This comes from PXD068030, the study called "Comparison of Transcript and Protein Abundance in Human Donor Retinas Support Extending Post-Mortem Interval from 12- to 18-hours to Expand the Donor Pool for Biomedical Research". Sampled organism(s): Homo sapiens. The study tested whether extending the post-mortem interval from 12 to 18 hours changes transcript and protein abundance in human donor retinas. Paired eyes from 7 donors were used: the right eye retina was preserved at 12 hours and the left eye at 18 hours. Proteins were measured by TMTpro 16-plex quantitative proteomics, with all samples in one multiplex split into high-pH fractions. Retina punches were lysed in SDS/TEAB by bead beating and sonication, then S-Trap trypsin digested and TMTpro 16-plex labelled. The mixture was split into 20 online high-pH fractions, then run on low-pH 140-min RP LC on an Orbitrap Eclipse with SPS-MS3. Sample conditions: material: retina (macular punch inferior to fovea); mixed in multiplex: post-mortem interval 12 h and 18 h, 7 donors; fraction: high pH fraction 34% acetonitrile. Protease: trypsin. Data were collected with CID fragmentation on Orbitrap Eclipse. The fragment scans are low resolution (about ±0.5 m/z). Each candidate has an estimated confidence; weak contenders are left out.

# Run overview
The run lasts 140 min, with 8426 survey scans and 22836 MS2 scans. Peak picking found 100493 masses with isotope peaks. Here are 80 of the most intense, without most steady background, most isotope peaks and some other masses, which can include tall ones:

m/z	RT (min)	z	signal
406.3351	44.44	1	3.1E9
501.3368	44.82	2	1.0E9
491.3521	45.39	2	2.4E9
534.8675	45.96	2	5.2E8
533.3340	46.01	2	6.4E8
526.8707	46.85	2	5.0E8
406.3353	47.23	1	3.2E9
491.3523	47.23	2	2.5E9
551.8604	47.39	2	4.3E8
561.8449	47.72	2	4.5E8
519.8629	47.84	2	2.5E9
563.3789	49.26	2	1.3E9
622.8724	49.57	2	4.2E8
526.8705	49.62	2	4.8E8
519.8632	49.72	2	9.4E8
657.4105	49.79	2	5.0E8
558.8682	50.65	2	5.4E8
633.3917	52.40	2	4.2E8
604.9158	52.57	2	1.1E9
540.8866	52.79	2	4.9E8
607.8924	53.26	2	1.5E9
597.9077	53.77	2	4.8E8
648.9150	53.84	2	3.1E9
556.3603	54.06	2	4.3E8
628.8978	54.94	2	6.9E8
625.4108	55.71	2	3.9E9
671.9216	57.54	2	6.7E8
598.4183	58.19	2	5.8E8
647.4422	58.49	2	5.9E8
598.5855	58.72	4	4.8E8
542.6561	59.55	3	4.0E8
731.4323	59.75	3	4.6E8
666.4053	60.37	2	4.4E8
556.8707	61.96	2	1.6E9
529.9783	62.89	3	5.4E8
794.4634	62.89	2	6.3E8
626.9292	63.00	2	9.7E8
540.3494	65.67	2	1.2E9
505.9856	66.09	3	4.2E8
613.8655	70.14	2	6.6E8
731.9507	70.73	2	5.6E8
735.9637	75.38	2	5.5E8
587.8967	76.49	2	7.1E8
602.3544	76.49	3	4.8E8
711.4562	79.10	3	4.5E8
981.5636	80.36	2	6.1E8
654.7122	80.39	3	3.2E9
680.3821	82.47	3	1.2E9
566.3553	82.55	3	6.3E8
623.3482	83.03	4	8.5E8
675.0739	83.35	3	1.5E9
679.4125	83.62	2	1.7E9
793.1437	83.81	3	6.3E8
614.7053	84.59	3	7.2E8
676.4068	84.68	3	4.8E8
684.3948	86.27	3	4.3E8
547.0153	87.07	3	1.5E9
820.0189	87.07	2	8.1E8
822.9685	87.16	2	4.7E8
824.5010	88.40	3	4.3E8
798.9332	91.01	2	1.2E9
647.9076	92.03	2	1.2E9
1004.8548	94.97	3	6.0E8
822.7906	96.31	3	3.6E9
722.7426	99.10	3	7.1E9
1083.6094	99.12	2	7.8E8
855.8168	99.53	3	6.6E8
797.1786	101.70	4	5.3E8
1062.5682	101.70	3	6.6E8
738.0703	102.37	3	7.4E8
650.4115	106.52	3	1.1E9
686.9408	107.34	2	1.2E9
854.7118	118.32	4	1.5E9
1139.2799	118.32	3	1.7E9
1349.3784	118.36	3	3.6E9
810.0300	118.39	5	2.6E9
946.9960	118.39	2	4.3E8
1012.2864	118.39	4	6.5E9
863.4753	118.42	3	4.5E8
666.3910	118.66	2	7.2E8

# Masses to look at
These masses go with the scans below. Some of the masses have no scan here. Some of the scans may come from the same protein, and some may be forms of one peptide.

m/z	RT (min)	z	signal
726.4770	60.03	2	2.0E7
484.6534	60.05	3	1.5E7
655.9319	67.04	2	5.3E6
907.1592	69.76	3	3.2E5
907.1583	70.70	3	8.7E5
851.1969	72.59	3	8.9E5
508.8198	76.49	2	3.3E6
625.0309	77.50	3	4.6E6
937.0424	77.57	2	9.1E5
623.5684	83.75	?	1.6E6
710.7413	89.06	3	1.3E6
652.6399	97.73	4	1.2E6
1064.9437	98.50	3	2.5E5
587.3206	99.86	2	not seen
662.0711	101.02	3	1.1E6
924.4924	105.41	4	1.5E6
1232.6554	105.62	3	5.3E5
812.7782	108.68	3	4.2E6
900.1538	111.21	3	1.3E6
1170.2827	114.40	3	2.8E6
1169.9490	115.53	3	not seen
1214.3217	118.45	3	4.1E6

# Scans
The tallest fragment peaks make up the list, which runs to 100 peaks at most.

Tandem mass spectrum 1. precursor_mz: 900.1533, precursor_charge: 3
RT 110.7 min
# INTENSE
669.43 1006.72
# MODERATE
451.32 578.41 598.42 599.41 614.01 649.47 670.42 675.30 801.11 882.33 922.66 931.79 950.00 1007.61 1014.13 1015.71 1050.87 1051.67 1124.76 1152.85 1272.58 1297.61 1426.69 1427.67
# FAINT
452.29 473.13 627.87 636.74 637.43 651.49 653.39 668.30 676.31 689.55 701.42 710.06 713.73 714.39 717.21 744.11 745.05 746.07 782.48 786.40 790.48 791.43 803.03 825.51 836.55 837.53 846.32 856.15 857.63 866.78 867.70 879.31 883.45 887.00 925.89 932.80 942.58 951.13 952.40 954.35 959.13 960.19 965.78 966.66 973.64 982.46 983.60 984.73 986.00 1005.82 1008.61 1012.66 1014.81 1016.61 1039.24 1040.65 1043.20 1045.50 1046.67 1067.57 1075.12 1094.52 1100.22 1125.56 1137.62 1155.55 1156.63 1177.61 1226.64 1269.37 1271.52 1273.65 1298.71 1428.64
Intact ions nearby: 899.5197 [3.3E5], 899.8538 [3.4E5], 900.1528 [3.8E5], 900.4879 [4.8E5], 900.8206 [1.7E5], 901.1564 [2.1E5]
Interpreted peaks: y1 +K[+304.2071] at 451.32, y2 +F at 598.42, y3 +A at 669.43, y4 +I at 782.48, y6 +ET at 1012.66, y8 +PY at 1272.58, y9++ +E at 701.42, y15++ at 1040.65, b6 at 1155.55, b6++ at 578.41, b7 +A at 1226.64, b7++ at 614.01, b8 +A at 1297.61, b8++ at 649.47, b9 +E at 1426.69, b14++ at 1015.71, b15++ +A at 1050.87, b16++ +F at 1124.76, b6-H2O at 1137.62, b14-H2O++ at 1006.72, b13-H2O++ or y14-H2O++ at 950.00, y1 13C at 452.29, y2 13C at 599.41, y3 13C at 670.42, y8 13C at 1273.65, b8 13C at 1298.71, b9 13C at 1427.67
Candidates:
  [+304.2071]-WQYLLM[+15.9949]AAEPYETIAFK[+304.2071] (almost certain)

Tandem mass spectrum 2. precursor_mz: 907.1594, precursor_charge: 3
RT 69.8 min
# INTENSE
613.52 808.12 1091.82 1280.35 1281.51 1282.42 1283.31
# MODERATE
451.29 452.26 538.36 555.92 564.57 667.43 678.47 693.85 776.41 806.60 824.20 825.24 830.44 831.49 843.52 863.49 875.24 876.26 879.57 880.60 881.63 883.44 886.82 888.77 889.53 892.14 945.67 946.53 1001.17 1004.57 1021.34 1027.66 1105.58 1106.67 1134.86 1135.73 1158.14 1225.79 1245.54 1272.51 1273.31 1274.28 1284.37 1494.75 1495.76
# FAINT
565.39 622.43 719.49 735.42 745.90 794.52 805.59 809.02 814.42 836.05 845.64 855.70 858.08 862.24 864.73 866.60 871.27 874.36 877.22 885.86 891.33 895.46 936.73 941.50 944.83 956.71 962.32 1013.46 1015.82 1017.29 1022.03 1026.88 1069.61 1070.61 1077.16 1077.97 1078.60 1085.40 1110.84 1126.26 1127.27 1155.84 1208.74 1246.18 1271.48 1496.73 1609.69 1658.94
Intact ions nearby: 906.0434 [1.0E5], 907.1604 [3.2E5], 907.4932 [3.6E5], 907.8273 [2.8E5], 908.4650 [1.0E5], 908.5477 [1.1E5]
Interpreted peaks: y1 +K[+304.2071] at 451.29, y2 +S at 538.36, y3 +E at 667.43, y4 +Y at 830.44, y6 +FQ at 1105.58, y9 +C[+57.0215]ND at 1494.75, y10 +N[+0.9840] at 1609.69, y10++ at 805.59, y12++ +IK[+304.2071] at 1077.97, y13++ +L at 1134.86, b1 +[+304.2071]-F at 452.26, b3 +LI at 678.47, b4 +K[+304.2071] at 1110.84, b4++ at 555.92, b5 +N[+0.9840] at 1225.79, b5++ at 613.52, b8++ +C[+57.0215]ND at 808.12, b9++ +F at 881.63, b10++ +Q at 945.67, b12++ +YE at 1091.82, y5-NH3 at 941.50, b5-NH3 at 1208.74, b10-H2O++ at 936.73, y4 13C at 831.49, y6 13C at 1106.67, y9 13C at 1495.76
Candidates:
  [+304.2071]-FLIK[+304.2071]N[+0.9840]C[+57.0215]NDFQYESK[+304.2071] (almost certain)

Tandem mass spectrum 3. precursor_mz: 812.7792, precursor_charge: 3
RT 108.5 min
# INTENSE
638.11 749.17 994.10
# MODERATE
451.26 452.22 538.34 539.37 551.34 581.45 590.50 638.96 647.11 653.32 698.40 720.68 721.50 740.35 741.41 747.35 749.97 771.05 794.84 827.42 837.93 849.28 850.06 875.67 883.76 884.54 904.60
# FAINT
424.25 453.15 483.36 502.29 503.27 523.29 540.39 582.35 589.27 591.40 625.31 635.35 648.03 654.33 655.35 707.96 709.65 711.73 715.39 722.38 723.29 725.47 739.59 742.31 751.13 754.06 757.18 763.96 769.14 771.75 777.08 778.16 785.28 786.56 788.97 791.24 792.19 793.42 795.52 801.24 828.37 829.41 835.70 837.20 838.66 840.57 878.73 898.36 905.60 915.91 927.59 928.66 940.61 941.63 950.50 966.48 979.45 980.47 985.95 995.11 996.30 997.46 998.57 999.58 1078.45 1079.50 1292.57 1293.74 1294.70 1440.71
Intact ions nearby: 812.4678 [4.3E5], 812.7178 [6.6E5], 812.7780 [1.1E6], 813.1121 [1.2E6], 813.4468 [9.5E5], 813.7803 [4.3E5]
Interpreted peaks: y1 +K[+304.2071] at 451.26, y2 +S at 538.34, y3 +N[+0.9840] at 653.32, y4 +S at 740.35, y5 +S at 827.42, y6 +L at 940.61, y7 +G at 997.46, y15++ at 966.48, b7 at 1078.45, b8++ +T at 590.50, b9 +L at 1292.57, b9++ at 647.11, b10++ +F at 720.68, b11++ +G at 749.17, b13++ +LS at 849.28, y3-H2O at 635.35, y7-H2O at 979.45, b8-H2O++ at 581.45, b9-H2O++ at 638.11, y2 13C at 539.37, y3 13C at 654.33, y5 13C at 828.37
Candidates:
  [+304.2071]-EAMTDIITLFGLSSN[+0.9840]SK[+304.2071] (highly likely)

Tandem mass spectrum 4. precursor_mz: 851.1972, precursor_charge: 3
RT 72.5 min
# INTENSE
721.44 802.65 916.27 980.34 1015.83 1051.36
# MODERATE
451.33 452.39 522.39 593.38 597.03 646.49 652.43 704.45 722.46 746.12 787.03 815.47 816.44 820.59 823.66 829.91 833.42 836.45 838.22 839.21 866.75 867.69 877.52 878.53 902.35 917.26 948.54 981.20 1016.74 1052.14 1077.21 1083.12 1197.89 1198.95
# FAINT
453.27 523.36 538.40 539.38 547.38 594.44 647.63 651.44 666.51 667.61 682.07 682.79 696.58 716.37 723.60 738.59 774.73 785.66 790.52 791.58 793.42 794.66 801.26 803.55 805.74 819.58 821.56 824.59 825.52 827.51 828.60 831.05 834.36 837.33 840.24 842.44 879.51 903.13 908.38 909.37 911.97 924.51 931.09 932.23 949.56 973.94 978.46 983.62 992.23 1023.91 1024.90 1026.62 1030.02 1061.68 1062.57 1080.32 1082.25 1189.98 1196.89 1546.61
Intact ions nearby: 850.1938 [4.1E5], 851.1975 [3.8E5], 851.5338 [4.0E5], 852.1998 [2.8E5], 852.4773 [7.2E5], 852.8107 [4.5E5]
Interpreted peaks: y1 +K[+304.2071] at 451.33, y2 +A at 522.39, y3 +A at 593.38, y4 +Q at 721.44, y5 +V at 820.59, y6 +G at 877.52, y7 +A at 948.54, y8 +L at 1061.68, b2 +[+304.2071]-K[+304.2071]G at 794.66, b5++ +DAL at 547.38, b6++ +V at 597.03, b7++ +V at 646.49, b8++ +A at 682.07, b9++ +Q at 746.12, b10++ +L at 802.65, b11++ +A at 838.22, b12++ +G at 866.75, b13++ +V at 916.27, b14++ +Q at 980.34, b15++ +A at 1015.83, b16++ +A at 1051.36, y4-NH3 at 704.45, y1 13C at 452.39, y2 13C at 523.36, y3 13C at 594.44, y4 13C at 722.46, y5 13C at 821.56, y6 13C at 878.53, y7 13C at 949.56
Candidates:
  [+304.2071]-K[+304.2071]GDALVVAQLAGVQAAK[+304.2071] (almost certain)

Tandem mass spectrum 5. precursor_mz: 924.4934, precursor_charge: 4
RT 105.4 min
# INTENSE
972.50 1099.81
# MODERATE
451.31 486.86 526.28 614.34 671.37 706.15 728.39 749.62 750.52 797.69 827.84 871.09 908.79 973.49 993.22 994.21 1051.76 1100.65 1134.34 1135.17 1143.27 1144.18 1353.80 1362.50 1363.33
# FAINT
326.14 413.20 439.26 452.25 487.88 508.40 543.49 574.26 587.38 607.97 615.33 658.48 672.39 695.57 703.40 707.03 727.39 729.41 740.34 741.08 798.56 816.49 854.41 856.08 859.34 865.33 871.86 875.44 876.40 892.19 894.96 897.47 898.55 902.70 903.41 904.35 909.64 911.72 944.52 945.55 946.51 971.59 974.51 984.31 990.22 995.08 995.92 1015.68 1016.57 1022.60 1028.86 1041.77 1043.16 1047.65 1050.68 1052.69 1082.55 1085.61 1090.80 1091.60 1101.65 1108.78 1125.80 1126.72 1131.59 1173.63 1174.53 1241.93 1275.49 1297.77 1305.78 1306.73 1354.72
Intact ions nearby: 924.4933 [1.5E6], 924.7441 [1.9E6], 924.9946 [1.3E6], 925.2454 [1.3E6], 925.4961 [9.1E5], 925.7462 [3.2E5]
Interpreted peaks: y1 +K[+304.2071] at 451.31, y2 +Y at 614.34, y3 +G at 671.37, y4 +G at 728.39, y5 +F at 875.44, y6 +P at 972.50, y6++ at 486.86, y7 +L at 1085.61, y10++ +PVE at 706.15, y11++ +S at 749.62, y13++ +NV at 856.08, y16++ +NNY at 1051.76, b3 +[+304.2071]-VVA at 574.26, b4 +E at 703.40, b5 +L at 816.49, b6 +Q at 944.52, b7 +A at 1015.68, b9 +GT at 1173.63, b15++ at 993.22, b17++ +NV at 1099.81, b18++ +S at 1143.27, b22++ at 1362.50, b14-H2O++ at 902.70, b17-H2O++ at 1090.80, b18-H2O++ at 1134.34, y1 13C at 452.25, y2 13C at 615.33, y3 13C at 672.39, y4 13C at 729.41, y5 13C at 876.40, b6 13C at 945.55, y6 13C at 973.49, b7 13C at 1016.57
Candidates:
  [+304.2071]-VVAELQAGTC[+57.0215]FINNYNVSPVELPFGGYK[+304.2071] (almost certain)

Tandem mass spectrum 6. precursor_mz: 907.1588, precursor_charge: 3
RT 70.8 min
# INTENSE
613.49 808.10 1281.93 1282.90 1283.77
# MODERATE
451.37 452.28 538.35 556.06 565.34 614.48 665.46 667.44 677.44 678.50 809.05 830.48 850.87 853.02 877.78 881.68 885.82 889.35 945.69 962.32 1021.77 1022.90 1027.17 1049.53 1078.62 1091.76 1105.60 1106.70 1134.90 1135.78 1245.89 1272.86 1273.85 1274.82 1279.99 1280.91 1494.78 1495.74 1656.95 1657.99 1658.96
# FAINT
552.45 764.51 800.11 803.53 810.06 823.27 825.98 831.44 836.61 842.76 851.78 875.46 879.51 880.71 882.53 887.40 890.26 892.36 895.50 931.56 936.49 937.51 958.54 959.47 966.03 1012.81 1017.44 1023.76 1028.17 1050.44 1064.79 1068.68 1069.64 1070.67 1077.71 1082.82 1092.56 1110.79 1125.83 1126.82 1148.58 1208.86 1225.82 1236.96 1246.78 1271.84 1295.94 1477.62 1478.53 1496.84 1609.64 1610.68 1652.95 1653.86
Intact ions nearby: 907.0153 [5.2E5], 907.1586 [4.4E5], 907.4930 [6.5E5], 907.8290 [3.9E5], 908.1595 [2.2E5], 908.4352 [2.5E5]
The same precursor as scan 2. Recurring here: scan 2's y1, y2, y3, y4, y6, y9, y10 and y13++.
Interpreted peaks: y1 +K[+304.2071] at 451.37, y2 +S at 538.35, y3 +E at 667.44, y4 +Y at 830.48, y5 +Q at 958.54, y6 +F at 1105.60, y9 +C[+57.0215]ND at 1494.78, y10 +N[+0.9840] at 1609.64, y11++ +K[+304.2071] at 1021.77, y13++ +LI at 1134.90, b2 +[+304.2071]-FL at 565.34, b4 +IK[+304.2071] at 1110.79, b4++ at 556.06, b5 +N[+0.9840] at 1225.82, b5++ at 613.49, b8++ +C[+57.0215]ND at 808.10, b9++ +F at 881.68, b10++ +Q at 945.69, b11++ +Y at 1027.17, b12++ +E at 1091.76, b5-NH3 at 1208.86, b10-H2O++ at 936.49, y4 13C at 831.44, y5 13C at 959.47, y6 13C at 1106.70, y9 13C at 1495.74, y10 13C at 1610.68
Candidates:
  [+304.2071]-FLIK[+304.2071]N[+0.9840]C[+57.0215]NDFQYESK[+304.2071] (highly likely)

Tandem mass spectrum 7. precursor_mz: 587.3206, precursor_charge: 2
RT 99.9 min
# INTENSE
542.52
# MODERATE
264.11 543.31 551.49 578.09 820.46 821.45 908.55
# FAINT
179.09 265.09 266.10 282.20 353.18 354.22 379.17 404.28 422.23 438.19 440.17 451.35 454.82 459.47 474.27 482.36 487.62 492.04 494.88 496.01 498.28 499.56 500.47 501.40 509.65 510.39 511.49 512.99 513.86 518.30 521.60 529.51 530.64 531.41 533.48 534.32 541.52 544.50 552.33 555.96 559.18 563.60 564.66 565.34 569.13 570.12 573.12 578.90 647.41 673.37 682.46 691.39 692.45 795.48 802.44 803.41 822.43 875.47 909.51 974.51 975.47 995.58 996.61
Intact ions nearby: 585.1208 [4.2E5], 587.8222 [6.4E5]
Interpreted peaks: y2 +SC[+57.0215] at 266.10, b1 +[+304.2071]-V at 404.28, b2 +F at 551.49, b4 +ML at 795.48, b5 +L at 908.55, b6 +S at 995.58, b2-H2O at 533.48, prec-H2O++ at 578.09, b2 13C at 552.33, b5 13C at 909.51, b6 13C at 996.61
Candidates:
  [+304.2071]-VFMLLSC[+57.0215] (almost certain)

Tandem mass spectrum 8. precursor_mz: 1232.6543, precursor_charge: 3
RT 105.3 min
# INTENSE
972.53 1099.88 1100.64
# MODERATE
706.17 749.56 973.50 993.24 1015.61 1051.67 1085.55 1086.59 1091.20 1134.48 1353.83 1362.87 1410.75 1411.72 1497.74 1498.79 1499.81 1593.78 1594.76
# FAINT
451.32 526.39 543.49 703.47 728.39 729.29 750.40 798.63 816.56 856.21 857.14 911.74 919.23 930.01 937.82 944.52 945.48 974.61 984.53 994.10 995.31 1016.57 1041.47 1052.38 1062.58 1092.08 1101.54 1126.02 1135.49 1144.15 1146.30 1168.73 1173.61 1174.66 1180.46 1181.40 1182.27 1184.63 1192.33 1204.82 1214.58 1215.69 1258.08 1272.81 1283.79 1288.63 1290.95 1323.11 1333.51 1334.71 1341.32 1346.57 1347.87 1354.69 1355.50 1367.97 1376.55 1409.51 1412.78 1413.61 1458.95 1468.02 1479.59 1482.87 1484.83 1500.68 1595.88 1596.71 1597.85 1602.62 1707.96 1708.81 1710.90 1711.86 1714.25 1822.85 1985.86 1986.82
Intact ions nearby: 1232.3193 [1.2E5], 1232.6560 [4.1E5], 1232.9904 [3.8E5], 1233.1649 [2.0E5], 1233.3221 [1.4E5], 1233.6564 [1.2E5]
Interpreted peaks: y1 +K[+304.2071] at 451.32, y4 +GGY at 728.39, y6 +PF at 972.53, y7 +L at 1085.55, y8 +E at 1214.58, y10 +PV at 1410.75, y10++ at 706.17, y11 +S at 1497.74, y11++ at 749.56, y13 +NV at 1710.90, y13++ at 856.21, y18++ at 1182.27, y21++ +GTC[+57.0215] at 1341.32, y22++ +A at 1376.55, b4 at 703.47, b5 +L at 816.56, b6 +Q at 944.52, b7 +A at 1015.61, b9 +GT at 1173.61, b12 +C[+57.0215]FI at 1593.78, b13 +N[+0.9840] at 1708.81, b14 +N at 1822.85, b15 +Y at 1985.86, b15++ at 993.24, b17++ +NV at 1099.88, b22++ at 1362.87, b23++ +P at 1411.72, b24++ +F at 1484.83, b16-H2O++ at 1041.47, b17-H2O++ at 1091.20, b18-H2O++ at 1134.48, b22-H2O++ at 1353.83, b6 13C at 945.48, y6 13C at 973.50, b7 13C at 1016.57, b9 13C at 1174.66, y8 13C at 1215.69, y13 13C at 1711.86, b15 13C at 1986.82
Candidates:
  [+304.2071]-VVAELQAGTC[+57.0215]FIN[+0.9840]NYNVSPVELPFGGYK[+304.2071] (about even)
  [+304.2071]-VVAELQAGTC[+57.0215]FINN[+0.9840]YNVSPVELPFGGYK[+304.2071] (less likely)
  [+304.2071]-VVAELQAGTC[+57.0215]FINNYNVSPVELPFGGYK[+304.2071] via the M+1 peak (less likely)

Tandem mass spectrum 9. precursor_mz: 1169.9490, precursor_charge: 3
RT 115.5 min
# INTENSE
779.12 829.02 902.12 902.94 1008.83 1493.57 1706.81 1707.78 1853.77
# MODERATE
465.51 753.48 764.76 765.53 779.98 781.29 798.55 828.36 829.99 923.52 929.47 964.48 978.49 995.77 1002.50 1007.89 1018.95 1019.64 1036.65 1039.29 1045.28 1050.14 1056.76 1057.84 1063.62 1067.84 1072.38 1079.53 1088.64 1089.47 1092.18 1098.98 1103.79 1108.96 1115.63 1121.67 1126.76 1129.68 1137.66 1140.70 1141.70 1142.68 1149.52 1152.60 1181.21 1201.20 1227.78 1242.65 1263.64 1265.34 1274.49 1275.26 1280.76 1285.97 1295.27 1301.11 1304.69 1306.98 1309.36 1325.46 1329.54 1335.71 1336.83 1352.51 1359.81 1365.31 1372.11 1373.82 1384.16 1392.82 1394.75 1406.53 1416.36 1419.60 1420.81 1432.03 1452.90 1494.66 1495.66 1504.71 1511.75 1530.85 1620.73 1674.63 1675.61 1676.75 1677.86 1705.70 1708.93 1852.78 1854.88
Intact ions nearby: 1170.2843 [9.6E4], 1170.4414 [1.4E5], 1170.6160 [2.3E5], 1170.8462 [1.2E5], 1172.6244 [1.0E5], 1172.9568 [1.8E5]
Interpreted peaks: y5 at 781.29, y7 +AA at 923.52, y9 +LL at 1149.52, y11 +VS at 1335.71, y12 +G at 1392.82, y13 +T at 1493.57, y15 +PD at 1705.70, y16 +F at 1852.78, b11 at 1304.69, b12 +D at 1419.60, b13++ +H at 779.12, b15++ +VF at 902.12, b17++ +PD at 1007.89, b8-H2O at 929.47, b22-H2O++ at 1227.78, b14++ or b7-H2O at 828.36, y11 13C at 1336.83, y13 13C at 1494.66, y16 13C at 1853.77
Candidates:
  [+304.2071]-AALAGGTTMILDHVFPDTGVSLLAAYEQWR (highly likely)

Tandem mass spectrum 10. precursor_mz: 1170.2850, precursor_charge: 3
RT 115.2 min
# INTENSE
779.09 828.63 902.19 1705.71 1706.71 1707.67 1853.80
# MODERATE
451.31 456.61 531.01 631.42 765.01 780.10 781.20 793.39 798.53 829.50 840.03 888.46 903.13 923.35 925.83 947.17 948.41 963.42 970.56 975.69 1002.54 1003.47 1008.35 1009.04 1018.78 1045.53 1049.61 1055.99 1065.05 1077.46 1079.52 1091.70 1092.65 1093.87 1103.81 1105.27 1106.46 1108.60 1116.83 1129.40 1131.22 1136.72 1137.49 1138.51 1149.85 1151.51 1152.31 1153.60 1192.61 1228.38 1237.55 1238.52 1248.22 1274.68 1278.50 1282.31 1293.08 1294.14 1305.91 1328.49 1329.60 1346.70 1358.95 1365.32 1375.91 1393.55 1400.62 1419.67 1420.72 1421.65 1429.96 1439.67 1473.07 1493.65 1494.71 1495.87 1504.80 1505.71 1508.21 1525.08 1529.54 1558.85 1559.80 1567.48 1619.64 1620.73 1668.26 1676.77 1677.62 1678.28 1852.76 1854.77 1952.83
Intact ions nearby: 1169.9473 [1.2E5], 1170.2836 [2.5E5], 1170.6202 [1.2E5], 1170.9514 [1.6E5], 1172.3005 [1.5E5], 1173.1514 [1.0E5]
Interpreted peaks: y7 at 923.35, y13 at 1493.65, y15 +PD at 1705.71, y16 +F at 1852.76, b4 at 631.42, b12 at 1419.67, b13++ +H at 779.09, b14++ +V at 828.63, b15++ +F at 902.19, b17++ +PD at 1008.35, b20++ +TGV at 1136.72, b23++ +SLL at 1293.08, b24++ +A at 1328.49, b18-H2O++ at 1049.61, b12 13C at 1420.72, y15 13C at 1706.71
Candidates:
  [+304.2071]-AALAGGTTMILDHVFPDTGVSLLAAYEQWR via the M+1 peak (about even)
  [+304.2071]-AALAGGTTMILDHVFPDTGVSLLAAYEQ[+0.9840]WR (less likely)
The extra dalton could be deamidation or an isotope peak.

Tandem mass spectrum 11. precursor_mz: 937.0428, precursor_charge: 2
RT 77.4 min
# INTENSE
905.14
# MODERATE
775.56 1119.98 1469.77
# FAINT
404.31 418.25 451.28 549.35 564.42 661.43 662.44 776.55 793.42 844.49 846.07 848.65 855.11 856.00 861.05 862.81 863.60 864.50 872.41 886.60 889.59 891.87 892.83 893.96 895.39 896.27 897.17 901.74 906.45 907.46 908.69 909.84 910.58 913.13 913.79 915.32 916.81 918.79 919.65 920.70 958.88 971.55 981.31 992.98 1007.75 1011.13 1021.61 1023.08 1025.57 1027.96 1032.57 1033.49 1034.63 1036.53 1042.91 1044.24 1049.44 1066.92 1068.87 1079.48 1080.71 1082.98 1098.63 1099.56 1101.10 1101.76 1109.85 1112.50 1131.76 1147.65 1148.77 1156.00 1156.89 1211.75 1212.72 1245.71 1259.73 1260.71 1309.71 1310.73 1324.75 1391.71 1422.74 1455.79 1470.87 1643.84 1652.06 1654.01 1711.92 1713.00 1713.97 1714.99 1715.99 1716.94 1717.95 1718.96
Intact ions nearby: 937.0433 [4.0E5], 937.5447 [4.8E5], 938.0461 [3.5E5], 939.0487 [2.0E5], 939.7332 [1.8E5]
Interpreted peaks: y1 +K[+304.2071] at 451.28, y2 +L at 564.42, y4 +ND at 793.42, y5 +A at 864.50, y7 +SM[+15.9949] at 1098.63, y8 +I at 1211.75, y9 +L at 1324.75, y10 +M at 1455.79, b1 +[+304.2071]-L at 418.25, b2 +M at 549.35, b4 +LI at 775.56, b9 at 1309.71, b10 +L at 1422.74, b5-H2O at 844.49, y7 13C at 1099.56, y8 13C at 1212.72, b9 13C at 1310.73
Candidates:
  [+304.2071]-LMLISM[+15.9949]ANDLK[+304.2071] (almost certain)

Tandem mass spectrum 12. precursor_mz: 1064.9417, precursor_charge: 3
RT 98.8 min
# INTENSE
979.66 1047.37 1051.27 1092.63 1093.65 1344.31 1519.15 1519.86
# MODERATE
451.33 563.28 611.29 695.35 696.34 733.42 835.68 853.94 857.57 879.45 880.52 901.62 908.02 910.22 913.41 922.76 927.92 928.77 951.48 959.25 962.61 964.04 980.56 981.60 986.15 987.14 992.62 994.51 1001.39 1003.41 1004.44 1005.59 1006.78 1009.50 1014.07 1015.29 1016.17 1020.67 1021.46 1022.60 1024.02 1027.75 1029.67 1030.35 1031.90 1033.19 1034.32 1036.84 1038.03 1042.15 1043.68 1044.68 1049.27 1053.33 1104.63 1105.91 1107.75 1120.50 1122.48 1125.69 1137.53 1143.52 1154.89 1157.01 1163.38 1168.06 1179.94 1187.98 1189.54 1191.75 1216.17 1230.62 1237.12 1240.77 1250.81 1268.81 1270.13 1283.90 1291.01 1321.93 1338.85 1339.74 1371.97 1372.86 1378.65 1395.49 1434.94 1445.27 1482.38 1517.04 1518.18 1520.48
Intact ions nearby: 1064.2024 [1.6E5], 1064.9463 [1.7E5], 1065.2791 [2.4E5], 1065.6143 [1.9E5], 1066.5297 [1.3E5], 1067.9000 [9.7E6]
Interpreted peaks: y1 +K[+304.2071] at 451.33, y4 +QNK[+304.2071] at 1125.69, y5 +D at 1240.77, y10++ at 959.25, y12++ +PS at 1051.27, y15++ +FVI at 1230.62, y17++ +SE at 1338.85, y18++ +I at 1395.49, b4 at 733.42, b5 +F at 880.52, b7 +VI at 1092.63, b18++ at 1371.97, b6 or y3-H2O at 979.66, y13++ or y4-H2O at 1107.75, b7 13C at 1093.65
Candidates:
  [+304.2071]-VISEFVIPSVYWVEDQNK[+304.2071]K[+304.2071] (almost certain)

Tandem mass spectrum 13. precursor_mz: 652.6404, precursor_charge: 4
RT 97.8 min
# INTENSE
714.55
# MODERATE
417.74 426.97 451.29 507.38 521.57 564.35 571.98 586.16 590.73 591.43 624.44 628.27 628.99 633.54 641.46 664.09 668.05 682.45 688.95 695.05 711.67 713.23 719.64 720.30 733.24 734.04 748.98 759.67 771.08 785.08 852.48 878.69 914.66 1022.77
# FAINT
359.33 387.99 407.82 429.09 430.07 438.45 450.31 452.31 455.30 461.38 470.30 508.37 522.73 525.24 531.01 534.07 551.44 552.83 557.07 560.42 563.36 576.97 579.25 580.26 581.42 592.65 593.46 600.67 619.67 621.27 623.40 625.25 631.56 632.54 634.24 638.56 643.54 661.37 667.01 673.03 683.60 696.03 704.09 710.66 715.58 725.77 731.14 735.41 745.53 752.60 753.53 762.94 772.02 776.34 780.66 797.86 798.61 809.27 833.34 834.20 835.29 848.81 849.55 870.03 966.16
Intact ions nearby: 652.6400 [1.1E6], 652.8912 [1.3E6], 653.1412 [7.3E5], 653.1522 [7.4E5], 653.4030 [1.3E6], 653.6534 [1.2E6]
Interpreted peaks: y1 +K[+304.2071] at 451.29, y2 +L at 564.35, y6++ at 507.38, y7++ +E at 571.98, y9++ +AI at 664.09, y10++ +T at 714.55, y11++ +I at 771.08, y13++ +SQ at 878.69, y13+++ at 586.16, b2 +[+304.2071]-VF at 551.44, b4 +TT at 753.53, b5 +V at 852.48, b9++ at 641.46, b15++ at 966.16, b16++ +L at 1022.77, b9-H2O++ at 632.54, b10-H2O++ at 668.05, a3 at 624.44, y1 13C at 452.31
Candidates:
  [+304.2071]-VFTTVSQITAIEAQHLLK[+304.2071] (almost certain)

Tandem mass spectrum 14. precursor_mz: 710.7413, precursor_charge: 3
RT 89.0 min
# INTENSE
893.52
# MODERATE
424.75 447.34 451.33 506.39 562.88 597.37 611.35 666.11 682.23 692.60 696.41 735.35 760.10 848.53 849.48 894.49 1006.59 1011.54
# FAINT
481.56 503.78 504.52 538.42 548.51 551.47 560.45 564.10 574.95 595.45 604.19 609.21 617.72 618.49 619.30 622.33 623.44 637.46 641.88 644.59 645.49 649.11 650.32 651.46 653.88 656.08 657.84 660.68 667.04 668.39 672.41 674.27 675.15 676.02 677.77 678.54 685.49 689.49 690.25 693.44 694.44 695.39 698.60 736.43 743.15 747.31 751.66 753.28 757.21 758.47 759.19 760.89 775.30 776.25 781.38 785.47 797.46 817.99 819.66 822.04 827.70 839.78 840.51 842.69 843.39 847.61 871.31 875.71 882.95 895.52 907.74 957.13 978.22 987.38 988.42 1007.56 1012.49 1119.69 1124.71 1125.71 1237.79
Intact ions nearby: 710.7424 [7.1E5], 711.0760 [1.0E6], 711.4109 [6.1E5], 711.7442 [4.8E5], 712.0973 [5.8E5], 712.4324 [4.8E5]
Interpreted peaks: y8 at 893.52, y8++ at 447.34, y9 +L at 1006.59, y10 +I at 1119.69, b3 +[+304.2071]-AMD at 622.33, b4 +L at 735.35, b5 +L at 848.53, b5++ at 424.75, b6 +Y at 1011.54, b6++ at 506.39, b7 +I at 1124.71, b7++ at 562.88, b8 +L at 1237.79, y9++ or y13+++ at 503.78, b3 13C at 623.44, b4 13C at 736.43, b5 13C at 849.48, y8 13C at 894.49, y9 13C at 1007.56, b6 13C at 1012.49, b7 13C at 1125.71
Candidates:
  [+304.2071]-AMDLLYILPTHIQAAR (almost certain)

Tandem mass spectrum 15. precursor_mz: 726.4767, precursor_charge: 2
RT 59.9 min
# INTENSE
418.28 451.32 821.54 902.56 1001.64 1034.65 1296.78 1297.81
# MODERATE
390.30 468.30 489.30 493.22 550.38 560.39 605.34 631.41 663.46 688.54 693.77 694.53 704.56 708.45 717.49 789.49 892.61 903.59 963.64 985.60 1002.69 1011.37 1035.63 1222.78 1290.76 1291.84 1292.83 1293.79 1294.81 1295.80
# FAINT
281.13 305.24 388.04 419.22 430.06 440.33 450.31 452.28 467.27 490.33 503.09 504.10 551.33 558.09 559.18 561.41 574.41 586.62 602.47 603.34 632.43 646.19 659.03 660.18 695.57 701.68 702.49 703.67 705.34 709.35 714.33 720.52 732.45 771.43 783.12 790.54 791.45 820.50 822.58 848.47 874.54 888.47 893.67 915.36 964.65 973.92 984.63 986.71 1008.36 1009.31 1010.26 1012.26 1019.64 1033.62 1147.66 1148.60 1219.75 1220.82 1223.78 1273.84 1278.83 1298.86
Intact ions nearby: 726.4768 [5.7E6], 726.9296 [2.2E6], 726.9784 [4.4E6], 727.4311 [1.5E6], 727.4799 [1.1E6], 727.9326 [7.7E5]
Interpreted peaks: y1 +K[+304.2071] at 451.32, y4 +SGI at 708.45, y5 +L at 821.54, y6 +A at 892.61, y7 +A at 963.64, y8 +A at 1034.65, b1 +[+304.2071]-L at 418.28, b2 +A at 489.30, b3 +A at 560.39, b4 +A at 631.41, b7 +LSG at 888.47, b8 +I at 1001.64, y6-H2O at 874.54, a1 at 390.30, prec-H2O++ at 717.49, b1 13C at 419.22, y1 13C at 452.28, b2 13C at 490.33, b3 13C at 561.41, b4 13C at 632.43, y4 13C at 709.35, y5 13C at 822.58, y6 13C at 893.67, y7 13C at 964.65, b8 13C at 1002.69, y8 13C at 1035.63
Candidates:
  [+304.2071]-LAAALSGIK[+304.2071] (almost certain)

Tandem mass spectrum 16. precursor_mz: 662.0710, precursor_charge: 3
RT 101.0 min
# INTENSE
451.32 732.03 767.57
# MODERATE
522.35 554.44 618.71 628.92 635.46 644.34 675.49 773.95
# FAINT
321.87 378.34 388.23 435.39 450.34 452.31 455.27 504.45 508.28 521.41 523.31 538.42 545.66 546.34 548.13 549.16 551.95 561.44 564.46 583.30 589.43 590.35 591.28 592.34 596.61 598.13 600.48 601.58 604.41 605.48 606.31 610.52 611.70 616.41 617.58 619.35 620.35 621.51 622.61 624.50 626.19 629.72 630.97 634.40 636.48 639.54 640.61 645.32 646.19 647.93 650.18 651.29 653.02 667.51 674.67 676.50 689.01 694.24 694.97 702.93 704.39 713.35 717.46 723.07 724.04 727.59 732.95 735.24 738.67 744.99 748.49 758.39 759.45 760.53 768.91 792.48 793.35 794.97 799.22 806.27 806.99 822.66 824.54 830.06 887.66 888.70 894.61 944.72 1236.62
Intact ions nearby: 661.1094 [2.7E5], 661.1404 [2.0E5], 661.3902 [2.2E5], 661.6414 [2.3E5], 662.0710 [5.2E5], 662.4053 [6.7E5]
Interpreted peaks: y1 +K[+304.2071] at 451.32, y2 +A at 522.35, y3 +L at 635.46, y4 +I at 748.49, b4 at 759.45, b7++ +SNF at 554.44, b8 +E at 1236.62, b8++ at 618.71, b9++ +I at 675.49, b10++ +L at 732.03, b11++ +A at 767.57, y1 13C at 452.31, y2 13C at 523.31, y3 13C at 636.48, b4 13C at 760.53
Candidates:
  [+304.2071]-ILDLSNFEILAK[+304.2071] (almost certain)

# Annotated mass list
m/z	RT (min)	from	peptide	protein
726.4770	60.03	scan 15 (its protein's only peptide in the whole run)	[+304.2071]-LAAALSGIK[+304.2071]	ERVK13-1 (rests on one peptide)
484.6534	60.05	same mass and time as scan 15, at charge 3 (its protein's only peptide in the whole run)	[+304.2071]-LAAALSGIK[+304.2071]	ERVK13-1 (rests on one peptide)
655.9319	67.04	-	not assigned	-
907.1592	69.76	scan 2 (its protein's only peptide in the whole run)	[+304.2071]-FLIK[+304.2071]N[+0.9840]C[+57.0215]NDFQYESK[+304.2071]	YWHAH (rests on one peptide)
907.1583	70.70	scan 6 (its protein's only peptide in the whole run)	[+304.2071]-FLIK[+304.2071]N[+0.9840]C[+57.0215]NDFQYESK[+304.2071]	YWHAH (rests on one peptide)
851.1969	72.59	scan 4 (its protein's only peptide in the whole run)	[+304.2071]-K[+304.2071]GDALVVAQLAGVQAAK[+304.2071]	MOCS1 (rests on one peptide)
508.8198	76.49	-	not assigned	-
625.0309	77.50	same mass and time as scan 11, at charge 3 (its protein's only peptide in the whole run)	[+304.2071]-LMLISM[+15.9949]ANDLK[+304.2071]	DHRS7 (rests on one peptide)
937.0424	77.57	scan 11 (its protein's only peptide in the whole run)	[+304.2071]-LMLISM[+15.9949]ANDLK[+304.2071]	DHRS7 (rests on one peptide)
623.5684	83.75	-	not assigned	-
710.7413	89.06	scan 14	[+304.2071]-AMDLLYILPTHIQAAR	CPT1A
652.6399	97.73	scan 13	[+304.2071]-VFTTVSQITAIEAQHLLK[+304.2071]	GYS1
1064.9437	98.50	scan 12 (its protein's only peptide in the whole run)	[+304.2071]-VISEFVIPSVYWVEDQNK[+304.2071]K[+304.2071]	MKRN2 (rests on one peptide)
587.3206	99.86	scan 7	[+304.2071]-VFMLLSC[+57.0215]	BIRC6
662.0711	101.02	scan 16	[+304.2071]-ILDLSNFEILAK[+304.2071]	BIRC6
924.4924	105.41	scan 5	[+304.2071]-VVAELQAGTC[+57.0215]FINNYNVSPVELPFGGYK[+304.2071]	ALDH9A1
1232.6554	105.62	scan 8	[+304.2071]-VVAELQAGTC[+57.0215]FIN[+0.9840]NYNVSPVELPFGGYK[+304.2071] (only a guess)	ALDH9A1, if the peptide is right
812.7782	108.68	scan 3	[+304.2071]-EAMTDIITLFGLSSN[+0.9840]SK[+304.2071]	CPT1A
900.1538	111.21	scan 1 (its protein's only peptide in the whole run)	[+304.2071]-WQYLLM[+15.9949]AAEPYETIAFK[+304.2071]	SF3A2 (rests on one peptide)
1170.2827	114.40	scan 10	[+304.2071]-AALAGGTTMILDHVFPDTGVSLLAAYEQWR via the M+1 peak (uncertain)	DPYSL4, if the peptide is right
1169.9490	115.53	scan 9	[+304.2071]-AALAGGTTMILDHVFPDTGVSLLAAYEQWR	DPYSL4
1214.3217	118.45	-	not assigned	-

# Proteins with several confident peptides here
- Scans 3 and 14: 2 peptides of Carnitine O-palmitoyltransferase 1, liver isoform (CPT1A, P50416). These scans cover residues 256-271 and 756-772 of its 773 residues.
- Scans 7 and 16: 2 peptides of Dual E2 ubiquitin-conjugating enzyme/E3 ubiquitin-protein ligase BIRC6 (BIRC6, Q9NR09). These scans cover residues 914-925 and 2117-2123 of its 4857 residues.